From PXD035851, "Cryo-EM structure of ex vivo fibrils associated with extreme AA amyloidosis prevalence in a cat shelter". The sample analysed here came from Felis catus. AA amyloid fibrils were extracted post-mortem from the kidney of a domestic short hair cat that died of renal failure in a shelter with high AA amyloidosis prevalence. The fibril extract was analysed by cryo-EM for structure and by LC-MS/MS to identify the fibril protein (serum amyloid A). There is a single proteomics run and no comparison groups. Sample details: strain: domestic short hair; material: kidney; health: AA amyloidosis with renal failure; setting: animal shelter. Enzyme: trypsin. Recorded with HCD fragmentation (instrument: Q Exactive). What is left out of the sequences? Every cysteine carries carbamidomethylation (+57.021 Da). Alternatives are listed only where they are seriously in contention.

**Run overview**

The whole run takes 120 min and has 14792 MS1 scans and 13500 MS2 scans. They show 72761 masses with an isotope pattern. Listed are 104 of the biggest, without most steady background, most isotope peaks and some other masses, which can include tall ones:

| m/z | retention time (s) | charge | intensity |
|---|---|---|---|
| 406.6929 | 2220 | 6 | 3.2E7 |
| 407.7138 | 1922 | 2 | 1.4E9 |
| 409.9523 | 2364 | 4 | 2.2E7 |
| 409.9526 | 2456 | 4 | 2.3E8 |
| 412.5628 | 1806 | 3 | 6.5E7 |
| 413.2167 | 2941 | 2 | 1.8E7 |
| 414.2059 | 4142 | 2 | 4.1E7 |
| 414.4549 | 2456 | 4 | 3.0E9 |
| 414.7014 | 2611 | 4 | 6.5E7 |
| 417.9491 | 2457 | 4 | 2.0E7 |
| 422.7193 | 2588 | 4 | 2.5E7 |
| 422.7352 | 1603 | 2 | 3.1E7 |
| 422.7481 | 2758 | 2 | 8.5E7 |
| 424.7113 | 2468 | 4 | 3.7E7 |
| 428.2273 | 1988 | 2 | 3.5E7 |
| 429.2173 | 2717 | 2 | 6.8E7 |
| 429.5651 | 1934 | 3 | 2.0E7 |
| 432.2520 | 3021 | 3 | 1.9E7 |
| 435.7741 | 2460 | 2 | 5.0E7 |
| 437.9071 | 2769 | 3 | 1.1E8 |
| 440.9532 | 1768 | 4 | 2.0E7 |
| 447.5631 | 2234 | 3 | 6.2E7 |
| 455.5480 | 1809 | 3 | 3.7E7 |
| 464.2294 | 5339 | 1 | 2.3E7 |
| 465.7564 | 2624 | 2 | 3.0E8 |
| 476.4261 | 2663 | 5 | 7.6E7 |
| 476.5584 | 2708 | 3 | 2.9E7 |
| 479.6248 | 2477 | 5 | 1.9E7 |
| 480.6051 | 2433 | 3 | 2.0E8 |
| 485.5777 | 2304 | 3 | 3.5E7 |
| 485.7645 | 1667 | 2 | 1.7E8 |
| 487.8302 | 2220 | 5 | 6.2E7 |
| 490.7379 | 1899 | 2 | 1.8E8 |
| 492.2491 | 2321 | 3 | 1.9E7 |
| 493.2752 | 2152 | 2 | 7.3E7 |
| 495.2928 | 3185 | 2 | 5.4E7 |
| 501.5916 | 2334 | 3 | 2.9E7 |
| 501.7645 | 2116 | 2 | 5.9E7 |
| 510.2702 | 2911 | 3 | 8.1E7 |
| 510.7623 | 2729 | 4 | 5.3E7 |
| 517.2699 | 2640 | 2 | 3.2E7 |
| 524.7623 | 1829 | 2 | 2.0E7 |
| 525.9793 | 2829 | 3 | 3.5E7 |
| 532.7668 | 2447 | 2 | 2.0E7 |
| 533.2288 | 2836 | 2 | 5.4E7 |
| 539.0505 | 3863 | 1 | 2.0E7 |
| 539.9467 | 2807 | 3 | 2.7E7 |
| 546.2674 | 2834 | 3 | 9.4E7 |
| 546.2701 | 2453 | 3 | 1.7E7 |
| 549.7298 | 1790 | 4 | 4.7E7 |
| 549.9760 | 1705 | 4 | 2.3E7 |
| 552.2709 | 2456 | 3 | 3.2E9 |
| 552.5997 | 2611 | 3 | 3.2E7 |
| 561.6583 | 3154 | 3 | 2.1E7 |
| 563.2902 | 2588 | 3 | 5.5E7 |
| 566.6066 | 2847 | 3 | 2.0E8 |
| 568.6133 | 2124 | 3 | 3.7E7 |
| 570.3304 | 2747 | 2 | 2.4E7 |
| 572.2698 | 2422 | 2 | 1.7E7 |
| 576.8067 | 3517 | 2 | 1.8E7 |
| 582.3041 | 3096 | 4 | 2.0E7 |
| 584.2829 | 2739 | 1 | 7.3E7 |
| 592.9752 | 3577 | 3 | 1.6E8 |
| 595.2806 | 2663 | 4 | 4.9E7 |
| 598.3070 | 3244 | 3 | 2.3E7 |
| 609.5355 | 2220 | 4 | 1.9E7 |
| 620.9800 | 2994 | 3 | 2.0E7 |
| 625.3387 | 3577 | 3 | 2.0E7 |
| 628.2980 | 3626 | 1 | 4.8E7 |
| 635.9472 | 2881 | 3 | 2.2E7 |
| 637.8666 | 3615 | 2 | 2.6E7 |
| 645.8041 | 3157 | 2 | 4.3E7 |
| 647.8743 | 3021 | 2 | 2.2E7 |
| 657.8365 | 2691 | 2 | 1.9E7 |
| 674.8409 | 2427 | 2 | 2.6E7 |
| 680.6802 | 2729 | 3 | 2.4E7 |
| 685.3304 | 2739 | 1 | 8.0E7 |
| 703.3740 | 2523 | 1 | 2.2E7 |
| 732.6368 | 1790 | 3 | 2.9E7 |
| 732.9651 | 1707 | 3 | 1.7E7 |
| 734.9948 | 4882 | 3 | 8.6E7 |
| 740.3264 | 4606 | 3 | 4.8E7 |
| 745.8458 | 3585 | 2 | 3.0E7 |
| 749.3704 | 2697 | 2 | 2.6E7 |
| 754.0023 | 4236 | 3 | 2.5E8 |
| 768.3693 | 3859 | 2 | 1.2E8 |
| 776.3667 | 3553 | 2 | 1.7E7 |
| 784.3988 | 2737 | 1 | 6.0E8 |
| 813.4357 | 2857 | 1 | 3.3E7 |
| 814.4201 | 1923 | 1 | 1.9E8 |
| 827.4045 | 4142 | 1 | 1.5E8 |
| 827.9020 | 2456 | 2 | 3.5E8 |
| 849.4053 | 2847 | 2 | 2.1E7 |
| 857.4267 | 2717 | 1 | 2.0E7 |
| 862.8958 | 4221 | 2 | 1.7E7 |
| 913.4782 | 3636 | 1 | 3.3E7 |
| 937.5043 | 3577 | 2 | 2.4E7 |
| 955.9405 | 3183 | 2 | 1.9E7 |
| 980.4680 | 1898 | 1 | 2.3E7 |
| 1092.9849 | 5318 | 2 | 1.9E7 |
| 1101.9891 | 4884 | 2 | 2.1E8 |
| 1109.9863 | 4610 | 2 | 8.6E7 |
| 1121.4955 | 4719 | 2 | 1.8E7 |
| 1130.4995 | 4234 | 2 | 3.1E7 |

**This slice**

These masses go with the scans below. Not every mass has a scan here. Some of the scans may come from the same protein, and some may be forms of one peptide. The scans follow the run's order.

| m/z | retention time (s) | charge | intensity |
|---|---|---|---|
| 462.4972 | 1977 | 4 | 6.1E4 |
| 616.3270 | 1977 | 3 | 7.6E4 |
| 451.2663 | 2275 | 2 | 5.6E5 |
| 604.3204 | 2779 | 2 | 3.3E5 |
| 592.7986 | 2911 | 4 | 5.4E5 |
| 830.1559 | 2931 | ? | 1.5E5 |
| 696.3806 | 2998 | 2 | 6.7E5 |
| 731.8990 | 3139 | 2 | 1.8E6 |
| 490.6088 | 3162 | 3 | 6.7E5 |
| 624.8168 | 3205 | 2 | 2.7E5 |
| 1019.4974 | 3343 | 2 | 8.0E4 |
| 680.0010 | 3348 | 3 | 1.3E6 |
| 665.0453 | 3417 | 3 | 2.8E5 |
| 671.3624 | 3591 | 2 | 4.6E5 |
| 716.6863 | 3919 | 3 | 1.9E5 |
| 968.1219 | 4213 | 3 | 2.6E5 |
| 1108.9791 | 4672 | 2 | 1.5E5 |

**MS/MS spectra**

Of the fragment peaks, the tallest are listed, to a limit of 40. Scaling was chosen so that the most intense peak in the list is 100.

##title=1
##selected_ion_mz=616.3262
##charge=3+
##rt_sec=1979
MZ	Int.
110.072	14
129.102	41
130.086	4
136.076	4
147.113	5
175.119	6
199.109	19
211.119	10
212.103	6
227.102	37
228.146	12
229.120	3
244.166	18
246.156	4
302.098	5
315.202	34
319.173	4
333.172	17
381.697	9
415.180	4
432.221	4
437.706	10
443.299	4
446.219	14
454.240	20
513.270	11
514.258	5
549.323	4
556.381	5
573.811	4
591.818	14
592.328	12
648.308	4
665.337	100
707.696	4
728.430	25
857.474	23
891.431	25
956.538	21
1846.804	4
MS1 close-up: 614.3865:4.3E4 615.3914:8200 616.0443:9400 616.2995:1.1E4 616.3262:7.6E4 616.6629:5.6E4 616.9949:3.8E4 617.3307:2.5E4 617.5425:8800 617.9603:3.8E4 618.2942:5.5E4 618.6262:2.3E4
Suggested sequence: ARPEPNPEVEGDLKPAK
Match probability: 0.99
Source protein: NADH dehydrogenase [ubiquinone] 1 alpha subcomplex subunit 8 (NDUFA8, A0ABI7XNX2)
Ion assignments: 129.102 -> y1-H2O, 130.086 -> y1-NH3, 147.113 -> y1, 199.109 -> int. PE-CO, 211.119 -> b2-NH3, 212.103 -> int. PN, 227.102 -> int. PE, 228.146 -> b2, 229.120 -> int. EV, 302.098 -> int. EGD, 315.202 -> y3, 333.172 -> b6^2, 381.697 -> b7^2, 415.180 -> int. EVEG, 437.706 -> b8-NH3^2, 443.299 -> y4, 446.219 -> b8^2, 454.240 -> b4, 556.381 -> y5, 591.818 -> y11^2, 648.308 -> b6-NH3, 665.337 -> b6, 728.430 -> y7, 857.474 -> y8, 891.431 -> b8, 956.538 -> y9

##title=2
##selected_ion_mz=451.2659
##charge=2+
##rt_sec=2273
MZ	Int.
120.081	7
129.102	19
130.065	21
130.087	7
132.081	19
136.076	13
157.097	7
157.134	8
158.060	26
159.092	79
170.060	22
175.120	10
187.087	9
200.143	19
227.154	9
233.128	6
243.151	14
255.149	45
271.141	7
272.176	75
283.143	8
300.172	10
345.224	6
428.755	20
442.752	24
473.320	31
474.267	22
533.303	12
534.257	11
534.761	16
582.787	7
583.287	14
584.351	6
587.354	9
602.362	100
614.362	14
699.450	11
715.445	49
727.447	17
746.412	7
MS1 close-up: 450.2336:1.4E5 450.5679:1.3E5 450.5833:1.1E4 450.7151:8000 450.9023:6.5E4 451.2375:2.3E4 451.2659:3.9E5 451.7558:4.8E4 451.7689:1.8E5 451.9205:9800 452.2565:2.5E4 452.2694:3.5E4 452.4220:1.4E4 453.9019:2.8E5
Suggested sequence: WLEGIRK
Match probability: 0.99
Source protein: Cytochrome b-c1 complex subunit 7 (UQCRB, A0ABI7YQP3)
Ion assignments: 129.102 -> y1-H2O, 130.087 -> y1-NH3, 159.092 -> immonium W, 272.176 -> a2, 300.172 -> b2, 442.752 -> p-NH3^2, 473.320 -> y4, 584.351 -> y5-H2O, 602.362 -> y5, 715.445 -> y6

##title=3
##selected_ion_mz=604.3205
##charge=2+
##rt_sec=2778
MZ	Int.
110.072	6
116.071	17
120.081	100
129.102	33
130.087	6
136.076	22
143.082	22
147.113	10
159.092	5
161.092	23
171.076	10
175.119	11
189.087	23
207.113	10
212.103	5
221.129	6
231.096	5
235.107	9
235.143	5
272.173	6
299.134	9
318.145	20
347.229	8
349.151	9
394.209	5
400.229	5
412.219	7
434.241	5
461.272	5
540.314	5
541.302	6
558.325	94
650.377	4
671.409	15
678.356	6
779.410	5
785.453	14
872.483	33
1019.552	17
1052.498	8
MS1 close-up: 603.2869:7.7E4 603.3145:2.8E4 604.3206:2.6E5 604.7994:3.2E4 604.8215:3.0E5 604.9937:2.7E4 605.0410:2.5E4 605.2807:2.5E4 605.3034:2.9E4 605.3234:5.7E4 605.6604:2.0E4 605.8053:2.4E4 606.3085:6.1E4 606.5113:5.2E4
Suggested sequence: STFSNIPNSLK
Match probability: 0.99
Source protein: Apolipoprotein C-I (APOC1, P0DM82)
Ion assignments: 120.081 -> immonium F, 129.102 -> y1-H2O, 130.087 -> y1-NH3, 147.113 -> y1, 161.092 -> a2, 171.076 -> b2-H2O, 189.087 -> b2, 207.113 -> int. FS-CO, 212.103 -> int. PN, 235.107 -> int. FS, 299.134 -> int. PNS, 318.145 -> b3-H2O, 347.229 -> y3, 349.151 -> int. FSN, 412.219 -> int. SNIP, 461.272 -> y4, 540.314 -> y5-H2O, 541.302 -> y5-NH3, 558.325 -> y5, 671.409 -> y6, 785.453 -> y7, 872.483 -> y8, 1019.552 -> y9

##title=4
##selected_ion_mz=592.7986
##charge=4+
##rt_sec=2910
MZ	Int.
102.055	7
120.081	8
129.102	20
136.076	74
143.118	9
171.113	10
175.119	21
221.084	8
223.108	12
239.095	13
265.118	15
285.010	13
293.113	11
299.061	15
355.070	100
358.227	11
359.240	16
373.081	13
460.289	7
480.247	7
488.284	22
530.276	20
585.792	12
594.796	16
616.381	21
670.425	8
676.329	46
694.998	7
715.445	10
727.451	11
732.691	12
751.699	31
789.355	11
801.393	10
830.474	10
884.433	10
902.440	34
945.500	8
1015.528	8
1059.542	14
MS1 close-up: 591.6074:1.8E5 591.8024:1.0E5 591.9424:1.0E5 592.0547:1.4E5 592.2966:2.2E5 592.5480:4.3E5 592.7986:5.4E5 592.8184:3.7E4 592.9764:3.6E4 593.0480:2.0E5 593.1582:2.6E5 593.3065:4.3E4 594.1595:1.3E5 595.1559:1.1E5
Suggested sequence: LGLMRDDTIYENDDVKEAIR with an M+2 precursor
Match probability: 0.99
Source protein: Cytochrome b-c1 complex subunit 7 (UQCRB, A0ABI7YQP3)
Ion assignments: 102.055 -> immonium E, 136.076 -> immonium Y, 143.118 -> a2, 171.113 -> b2, 175.119 -> y1, 265.118 -> int. YE-CO, 293.113 -> int. YE, 358.227 -> y6^2, 359.240 -> y3, 488.284 -> y4, 530.276 -> y9^2, 585.792 -> y10-H2O^2, 594.796 -> y10^2, 616.381 -> y5, 676.329 -> y11^2, 694.998 -> y17^3, 715.445 -> y6, 732.691 -> y18^3, 751.699 -> y19^3, 801.393 -> b7, 830.474 -> y7, 884.433 -> b8-H2O, 902.440 -> b8, 945.500 -> y8, 1015.528 -> b9, 1059.542 -> y9

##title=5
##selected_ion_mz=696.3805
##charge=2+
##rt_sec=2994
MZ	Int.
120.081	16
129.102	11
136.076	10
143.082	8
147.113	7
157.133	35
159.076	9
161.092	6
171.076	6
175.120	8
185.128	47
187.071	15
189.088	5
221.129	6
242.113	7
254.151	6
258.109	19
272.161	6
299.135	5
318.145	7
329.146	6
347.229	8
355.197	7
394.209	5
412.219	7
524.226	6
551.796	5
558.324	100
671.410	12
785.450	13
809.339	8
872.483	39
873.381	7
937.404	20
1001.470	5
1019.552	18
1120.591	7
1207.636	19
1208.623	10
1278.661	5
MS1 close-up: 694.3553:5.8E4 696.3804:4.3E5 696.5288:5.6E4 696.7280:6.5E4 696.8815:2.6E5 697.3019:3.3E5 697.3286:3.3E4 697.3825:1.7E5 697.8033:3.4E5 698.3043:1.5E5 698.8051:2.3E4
Relative to scan 3, this peptide measures about 184.12 Da heavier. The peaks in common include that scan's y1, y3, y5, y6, y7, y8 and y9.
Suggested sequence: IASTFSNIPNSLK
Match probability: 0.99
Source protein: Apolipoprotein C-I (APOC1, P0DM82)
Ion assignments: 120.081 -> immonium F, 129.102 -> y1-H2O, 147.113 -> y1, 157.133 -> a2, 159.076 -> int. AS, 161.092 -> int. ST-CO, 171.076 -> int. ST-H2O, 185.128 -> b2, 189.088 -> int. ST, 254.151 -> b3-H2O, 272.161 -> b3, 299.135 -> int. PNS, 347.229 -> y3, 355.197 -> b4-H2O, 412.219 -> int. SNIP, 551.796 -> y10-H2O^2, 558.324 -> y5, 671.410 -> y6, 785.450 -> y7, 872.483 -> y8, 1019.552 -> y9, 1120.591 -> y10, 1207.636 -> y11, 1278.661 -> y12

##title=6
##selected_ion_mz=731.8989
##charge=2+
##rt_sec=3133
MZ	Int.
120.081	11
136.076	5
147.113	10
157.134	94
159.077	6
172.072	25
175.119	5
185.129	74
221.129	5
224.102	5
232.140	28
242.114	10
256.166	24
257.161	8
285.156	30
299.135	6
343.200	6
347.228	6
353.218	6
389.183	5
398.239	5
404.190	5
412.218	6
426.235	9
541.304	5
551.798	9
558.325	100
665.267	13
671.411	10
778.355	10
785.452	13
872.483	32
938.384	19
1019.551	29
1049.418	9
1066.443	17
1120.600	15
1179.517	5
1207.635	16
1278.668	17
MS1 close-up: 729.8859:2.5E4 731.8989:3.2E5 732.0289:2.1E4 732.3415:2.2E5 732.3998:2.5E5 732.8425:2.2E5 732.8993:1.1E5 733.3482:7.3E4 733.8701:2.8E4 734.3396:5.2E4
Against scan 5, the neutral mass is about 71.04 Da heavier. Shared peaks include scan 5's y5, y6, y7, y8, y9, y10, y11 and y12. Moved by the same mass: that scan's b2 to 256.166 (b3 here), b3 to 343.200 (b4 here).
Suggested sequence: AIASTFSNIPNSLK
Match probability: 0.99
Source protein: Apolipoprotein C-I (APOC1, P0DM82)
Ion assignments: 120.081 -> immonium F, 147.113 -> y1, 157.134 -> a2, 159.077 -> int. AS, 185.129 -> b2, 256.166 -> b3, 299.135 -> int. PNS, 343.200 -> b4, 347.228 -> y3, 412.218 -> int. SNIP, 426.235 -> b5-H2O, 541.304 -> y5-NH3, 551.798 -> y10-H2O^2, 558.325 -> y5, 671.411 -> y6, 785.452 -> y7, 872.483 -> y8, 1019.551 -> y9, 1120.600 -> y10, 1207.635 -> y11, 1278.668 -> y12

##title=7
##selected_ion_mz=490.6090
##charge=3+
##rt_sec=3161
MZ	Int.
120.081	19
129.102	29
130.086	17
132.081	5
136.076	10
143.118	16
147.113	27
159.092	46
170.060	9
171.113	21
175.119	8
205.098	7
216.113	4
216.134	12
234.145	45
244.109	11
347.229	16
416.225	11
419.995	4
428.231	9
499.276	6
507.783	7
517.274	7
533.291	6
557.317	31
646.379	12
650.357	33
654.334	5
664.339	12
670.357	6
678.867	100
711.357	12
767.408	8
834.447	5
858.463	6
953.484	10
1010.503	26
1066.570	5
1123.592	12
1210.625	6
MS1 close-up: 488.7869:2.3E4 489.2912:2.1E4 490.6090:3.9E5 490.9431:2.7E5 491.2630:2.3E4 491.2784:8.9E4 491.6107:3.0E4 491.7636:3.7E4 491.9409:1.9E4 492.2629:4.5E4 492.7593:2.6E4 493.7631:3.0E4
Suggested sequence: LGWVRPDLGELSK
Match probability: 0.99
Source protein: NADH dehydrogenase [ubiquinone] 1 alpha subcomplex subunit 8 (NDUFA8, A0ABI7XNX2)
Ion assignments: 129.102 -> y1-H2O, 130.086 -> y1-NH3, 143.118 -> a2, 147.113 -> y1, 159.092 -> immonium W, 171.113 -> b2, 216.113 -> int. GW-CO, 216.134 -> y2-H2O, 234.145 -> y2, 244.109 -> int. GW, 347.229 -> y3, 499.276 -> int. GWVR, 507.783 -> y9^2, 533.291 -> y5, 557.317 -> y10^2, 646.379 -> y6, 650.357 -> y11^2, 670.357 -> y12-NH3^2, 678.867 -> y12^2, 858.463 -> y8, 1123.592 -> b10

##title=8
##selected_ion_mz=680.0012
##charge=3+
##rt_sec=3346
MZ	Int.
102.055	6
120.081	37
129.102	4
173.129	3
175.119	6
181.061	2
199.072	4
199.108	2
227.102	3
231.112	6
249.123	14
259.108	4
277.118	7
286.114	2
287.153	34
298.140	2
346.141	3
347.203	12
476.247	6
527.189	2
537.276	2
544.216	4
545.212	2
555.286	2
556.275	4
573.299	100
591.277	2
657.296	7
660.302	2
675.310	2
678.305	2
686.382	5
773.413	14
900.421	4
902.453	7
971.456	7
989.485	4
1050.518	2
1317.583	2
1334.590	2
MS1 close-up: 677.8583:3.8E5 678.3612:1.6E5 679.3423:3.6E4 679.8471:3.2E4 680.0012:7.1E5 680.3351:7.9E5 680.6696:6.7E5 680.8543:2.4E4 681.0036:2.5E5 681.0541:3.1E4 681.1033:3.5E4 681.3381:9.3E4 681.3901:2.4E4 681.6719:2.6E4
Suggested sequence: EFGNNLKDAFESIPEATR
Match probability: 0.99
Source protein: Apolipoprotein C-I (APOC1, P0DM82)
Ion assignments: 102.055 -> a1, 120.081 -> immonium F, 175.119 -> y1, 199.108 -> int. PE-CO, 227.102 -> int. PE, 249.123 -> a2, 259.108 -> b2-H2O, 277.118 -> b2, 286.114 -> int. GNN, 287.153 -> y5^2, 298.140 -> int. PEA, 347.203 -> y3, 476.247 -> y4, 544.216 -> b5-H2O, 555.286 -> y5-H2O, 556.275 -> y5-NH3, 573.299 -> y5, 657.296 -> b6-H2O, 675.310 -> b6, 686.382 -> y6, 773.413 -> y7, 900.421 -> b8-H2O, 902.453 -> y8, 971.456 -> b9-H2O, 1334.590 -> b12-H2O

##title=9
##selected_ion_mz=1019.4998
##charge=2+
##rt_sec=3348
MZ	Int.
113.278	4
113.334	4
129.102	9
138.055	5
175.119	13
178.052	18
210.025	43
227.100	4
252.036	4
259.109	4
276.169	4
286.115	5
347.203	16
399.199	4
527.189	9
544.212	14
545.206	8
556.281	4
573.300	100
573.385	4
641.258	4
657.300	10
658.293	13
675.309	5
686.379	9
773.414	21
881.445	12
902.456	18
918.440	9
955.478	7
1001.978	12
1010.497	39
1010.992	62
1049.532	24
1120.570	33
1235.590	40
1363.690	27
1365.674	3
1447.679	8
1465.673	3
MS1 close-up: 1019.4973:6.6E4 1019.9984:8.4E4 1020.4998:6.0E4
Same neutral mass as scan 8, at another charge and at about the same time. The peaks in common include that scan's b6, y1, y3, y5, y6, y7 and y8.
Suggested sequence: EFGNNLKDAFESIPEATR
Match probability: 0.99
Source protein: Apolipoprotein C-I (APOC1, P0DM82)
Ion assignments: 175.119 -> y1, 259.109 -> b2-H2O, 276.169 -> y2, 286.115 -> int. GNN, 347.203 -> y3, 399.199 -> int. GNNL, 544.212 -> b5-H2O, 545.206 -> b5-NH3, 556.281 -> y5-NH3, 573.300 -> y5, 657.300 -> b6-H2O, 658.293 -> b6-NH3, 675.309 -> b6, 686.379 -> y6, 773.414 -> y7, 881.445 -> y16^2, 902.456 -> y8, 918.440 -> b8, 1010.497 -> p-H2O^2, 1010.992 -> p-NH3^2, 1049.532 -> y9, 1120.570 -> y10, 1235.590 -> y11, 1363.690 -> y12, 1447.679 -> b13-H2O, 1465.673 -> b13

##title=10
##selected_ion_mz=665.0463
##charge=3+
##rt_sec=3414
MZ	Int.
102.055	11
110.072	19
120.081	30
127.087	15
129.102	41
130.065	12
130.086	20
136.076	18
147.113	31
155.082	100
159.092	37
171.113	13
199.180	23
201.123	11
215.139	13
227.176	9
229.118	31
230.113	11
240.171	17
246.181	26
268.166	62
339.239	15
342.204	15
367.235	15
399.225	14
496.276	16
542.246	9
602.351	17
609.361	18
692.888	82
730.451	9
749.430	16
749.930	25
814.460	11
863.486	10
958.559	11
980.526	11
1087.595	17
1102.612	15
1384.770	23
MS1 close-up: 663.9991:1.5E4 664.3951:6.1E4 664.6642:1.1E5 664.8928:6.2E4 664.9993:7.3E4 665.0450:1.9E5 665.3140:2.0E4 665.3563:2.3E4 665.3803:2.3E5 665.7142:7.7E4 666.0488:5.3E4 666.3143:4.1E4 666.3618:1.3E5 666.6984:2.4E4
Suggested sequence: PGIVELPTVEDLKVQEVK
Match probability: 0.99
Source protein: NADH dehydrogenase [ubiquinone] 1 alpha subcomplex subunit 8 (NDUFA8, A0ABI7XNX2)
Ion assignments: 102.055 -> immonium E, 127.087 -> a2, 129.102 -> y1-H2O, 130.086 -> y1-NH3, 147.113 -> y1, 155.082 -> b2, 171.113 -> int. GI, 201.123 -> int. TV, 229.118 -> int. VE, 240.171 -> a3, 246.181 -> y2, 268.166 -> b3, 339.239 -> a4, 342.204 -> int. IVE, 367.235 -> b4, 399.225 -> int. GIVE, 496.276 -> b5, 542.246 -> int. PTVED, 602.351 -> y5, 609.361 -> b6, 692.888 -> y12^2, 730.451 -> y6, 749.430 -> y13^2, 749.930 -> y13^2+i, 863.486 -> y15^2, 958.559 -> y8, 1087.595 -> y9, 1384.770 -> y12

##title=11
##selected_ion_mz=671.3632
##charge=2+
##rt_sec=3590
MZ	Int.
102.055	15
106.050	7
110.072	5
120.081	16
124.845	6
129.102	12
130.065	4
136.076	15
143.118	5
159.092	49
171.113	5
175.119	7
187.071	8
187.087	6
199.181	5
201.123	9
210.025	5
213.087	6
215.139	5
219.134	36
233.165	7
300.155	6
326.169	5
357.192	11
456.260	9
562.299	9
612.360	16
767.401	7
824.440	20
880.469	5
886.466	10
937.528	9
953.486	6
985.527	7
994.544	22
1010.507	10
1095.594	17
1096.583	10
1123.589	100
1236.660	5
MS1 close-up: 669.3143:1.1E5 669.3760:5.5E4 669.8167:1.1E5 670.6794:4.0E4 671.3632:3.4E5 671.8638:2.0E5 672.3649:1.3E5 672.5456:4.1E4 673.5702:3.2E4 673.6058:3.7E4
Relative to scan 7, this peptide measures about 128.09 Da lighter. The peaks in common include that scan's b2 and b10. Moved by the same mass: scan 7's y2 to 106.050 (y1 here), y3 to 219.134 (y2 here).
Suggested sequence: LGWVRPDLGELS
Match probability: 0.99
Source protein: NADH dehydrogenase [ubiquinone] 1 alpha subcomplex subunit 8 (NDUFA8, A0ABI7XNX2)
Ion assignments: 102.055 -> immonium E, 106.050 -> y1, 143.118 -> a2, 159.092 -> immonium W, 171.113 -> b2, 187.071 -> int. GE, 201.123 -> y2-H2O, 213.087 -> int. PD, 219.134 -> y2, 300.155 -> int. LGE, 326.169 -> int. PDL, 357.192 -> b3, 456.260 -> b4, 562.299 -> b10^2, 612.360 -> b5, 824.440 -> b7, 886.466 -> y8, 937.528 -> b8, 985.527 -> y9, 994.544 -> b9, 1095.594 -> a10, 1123.589 -> b10, 1236.660 -> b11

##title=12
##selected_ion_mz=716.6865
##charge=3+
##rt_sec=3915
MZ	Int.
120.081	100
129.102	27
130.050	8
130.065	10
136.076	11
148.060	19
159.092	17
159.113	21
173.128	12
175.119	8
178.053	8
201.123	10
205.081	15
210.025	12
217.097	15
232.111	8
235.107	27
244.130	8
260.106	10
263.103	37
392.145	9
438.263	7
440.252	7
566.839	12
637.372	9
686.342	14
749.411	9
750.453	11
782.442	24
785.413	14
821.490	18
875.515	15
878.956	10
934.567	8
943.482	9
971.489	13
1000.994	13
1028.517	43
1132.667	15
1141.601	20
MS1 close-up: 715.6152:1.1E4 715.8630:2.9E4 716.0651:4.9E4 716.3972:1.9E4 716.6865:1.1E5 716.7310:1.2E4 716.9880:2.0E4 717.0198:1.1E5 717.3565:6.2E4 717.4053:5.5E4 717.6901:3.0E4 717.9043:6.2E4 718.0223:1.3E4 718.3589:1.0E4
Suggested sequence: FDECVLDKLGWVRPDLGE
Match probability: 0.99
Source protein: NADH dehydrogenase [ubiquinone] 1 alpha subcomplex subunit 8 (NDUFA8, A0ABI7XNX2)
Ion assignments: 120.081 -> immonium F, 130.050 -> y1-H2O, 148.060 -> y1, 159.092 -> immonium W, 205.081 -> y2, 232.111 -> int. CV-CO, 235.107 -> a2, 244.130 -> int. DK, 260.106 -> int. CV, 263.103 -> b2, 392.145 -> b3, 686.342 -> y6, 749.411 -> y13^2, 785.413 -> y7, 878.956 -> y15^2, 943.482 -> y16^2, 971.489 -> y8, 1000.994 -> b17^2, 1028.517 -> y9, 1141.601 -> y10

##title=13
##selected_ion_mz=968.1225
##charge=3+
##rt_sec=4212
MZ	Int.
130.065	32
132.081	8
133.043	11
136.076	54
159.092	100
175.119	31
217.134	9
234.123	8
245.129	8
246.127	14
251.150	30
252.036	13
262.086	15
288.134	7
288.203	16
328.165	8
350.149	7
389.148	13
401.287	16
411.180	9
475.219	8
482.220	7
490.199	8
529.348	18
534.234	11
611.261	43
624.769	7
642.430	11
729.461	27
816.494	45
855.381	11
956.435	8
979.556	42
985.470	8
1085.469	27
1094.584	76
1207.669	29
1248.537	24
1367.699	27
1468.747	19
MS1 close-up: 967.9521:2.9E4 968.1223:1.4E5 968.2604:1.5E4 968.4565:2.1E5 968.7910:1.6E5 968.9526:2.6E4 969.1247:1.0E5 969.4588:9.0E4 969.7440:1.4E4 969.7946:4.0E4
Suggested sequence: LHCAEPFTEYWTCIDYSSLQLLR
Match probability: 0.99
Source protein: NADH dehydrogenase [ubiquinone] 1 alpha subcomplex subunit 8 (NDUFA8, A0ABI7XNX2)
Ion assignments: 133.043 -> immonium C(cam), 136.076 -> immonium Y, 159.092 -> immonium W, 175.119 -> y1, 217.134 -> int. PF-CO, 245.129 -> int. PF, 251.150 -> b2, 262.086 -> int. TC, 288.134 -> int. WT, 288.203 -> y2, 350.149 -> int. YW, 389.148 -> int. CID, 401.287 -> y3, 411.180 -> b3, 475.219 -> int. EPFT, 482.220 -> b4, 490.199 -> int. TCID, 529.348 -> y4, 534.234 -> b9-H2O^2, 611.261 -> b5, 624.769 -> b10^2, 642.430 -> y5, 729.461 -> y6, 816.494 -> y7, 855.381 -> b7, 956.435 -> b8, 979.556 -> y8, 1085.469 -> b9, 1094.584 -> y9, 1207.669 -> y10, 1248.537 -> b10, 1367.699 -> y11, 1468.747 -> y12

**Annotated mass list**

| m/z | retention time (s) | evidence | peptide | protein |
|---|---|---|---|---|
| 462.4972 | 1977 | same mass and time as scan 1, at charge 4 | ARPEPNPEVEGDLKPAK | NDUFA8 |
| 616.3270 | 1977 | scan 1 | ARPEPNPEVEGDLKPAK | NDUFA8 |
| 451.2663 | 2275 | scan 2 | WLEGIRK | UQCRB |
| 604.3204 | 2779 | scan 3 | STFSNIPNSLK | APOC1 |
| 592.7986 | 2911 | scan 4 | LGLMRDDTIYENDDVKEAIR with an M+2 precursor | UQCRB |
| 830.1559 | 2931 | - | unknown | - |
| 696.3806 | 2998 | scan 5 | IASTFSNIPNSLK | APOC1 |
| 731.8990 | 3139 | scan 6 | AIASTFSNIPNSLK | APOC1 |
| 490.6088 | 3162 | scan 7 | LGWVRPDLGELSK | NDUFA8 |
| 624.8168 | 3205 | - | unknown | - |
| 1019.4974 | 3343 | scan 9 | EFGNNLKDAFESIPEATR | APOC1 |
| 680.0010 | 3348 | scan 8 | EFGNNLKDAFESIPEATR | APOC1 |
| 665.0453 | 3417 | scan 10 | PGIVELPTVEDLKVQEVK | NDUFA8 |
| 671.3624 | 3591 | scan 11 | LGWVRPDLGELS | NDUFA8 |
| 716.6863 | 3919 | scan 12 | FDECVLDKLGWVRPDLGE | NDUFA8 |
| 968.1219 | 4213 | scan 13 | LHCAEPFTEYWTCIDYSSLQLLR | NDUFA8 |
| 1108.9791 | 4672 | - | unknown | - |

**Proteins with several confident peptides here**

- Scans 1, 7, 10, 11, 12 and 13: 6 peptides of NADH dehydrogenase [ubiquinone] 1 alpha subcomplex subunit 8 (NDUFA8, A0ABI7XNX2). These scans cover residues 99-116, 173-195, 204-224 and 243-259 of its 291 residues.
- Scans 2 and 4: 2 peptides of Cytochrome b-c1 complex subunit 7 (UQCRB, A0ABI7YQP3). These scans cover residues 13-19 and 30-49 of its 137 residues.
- Scans 3, 5, 6, 8 and 9: 4 peptides of Apolipoprotein C-I (APOC1, P0DM82). These scans cover residues 29-60 of its 78 residues.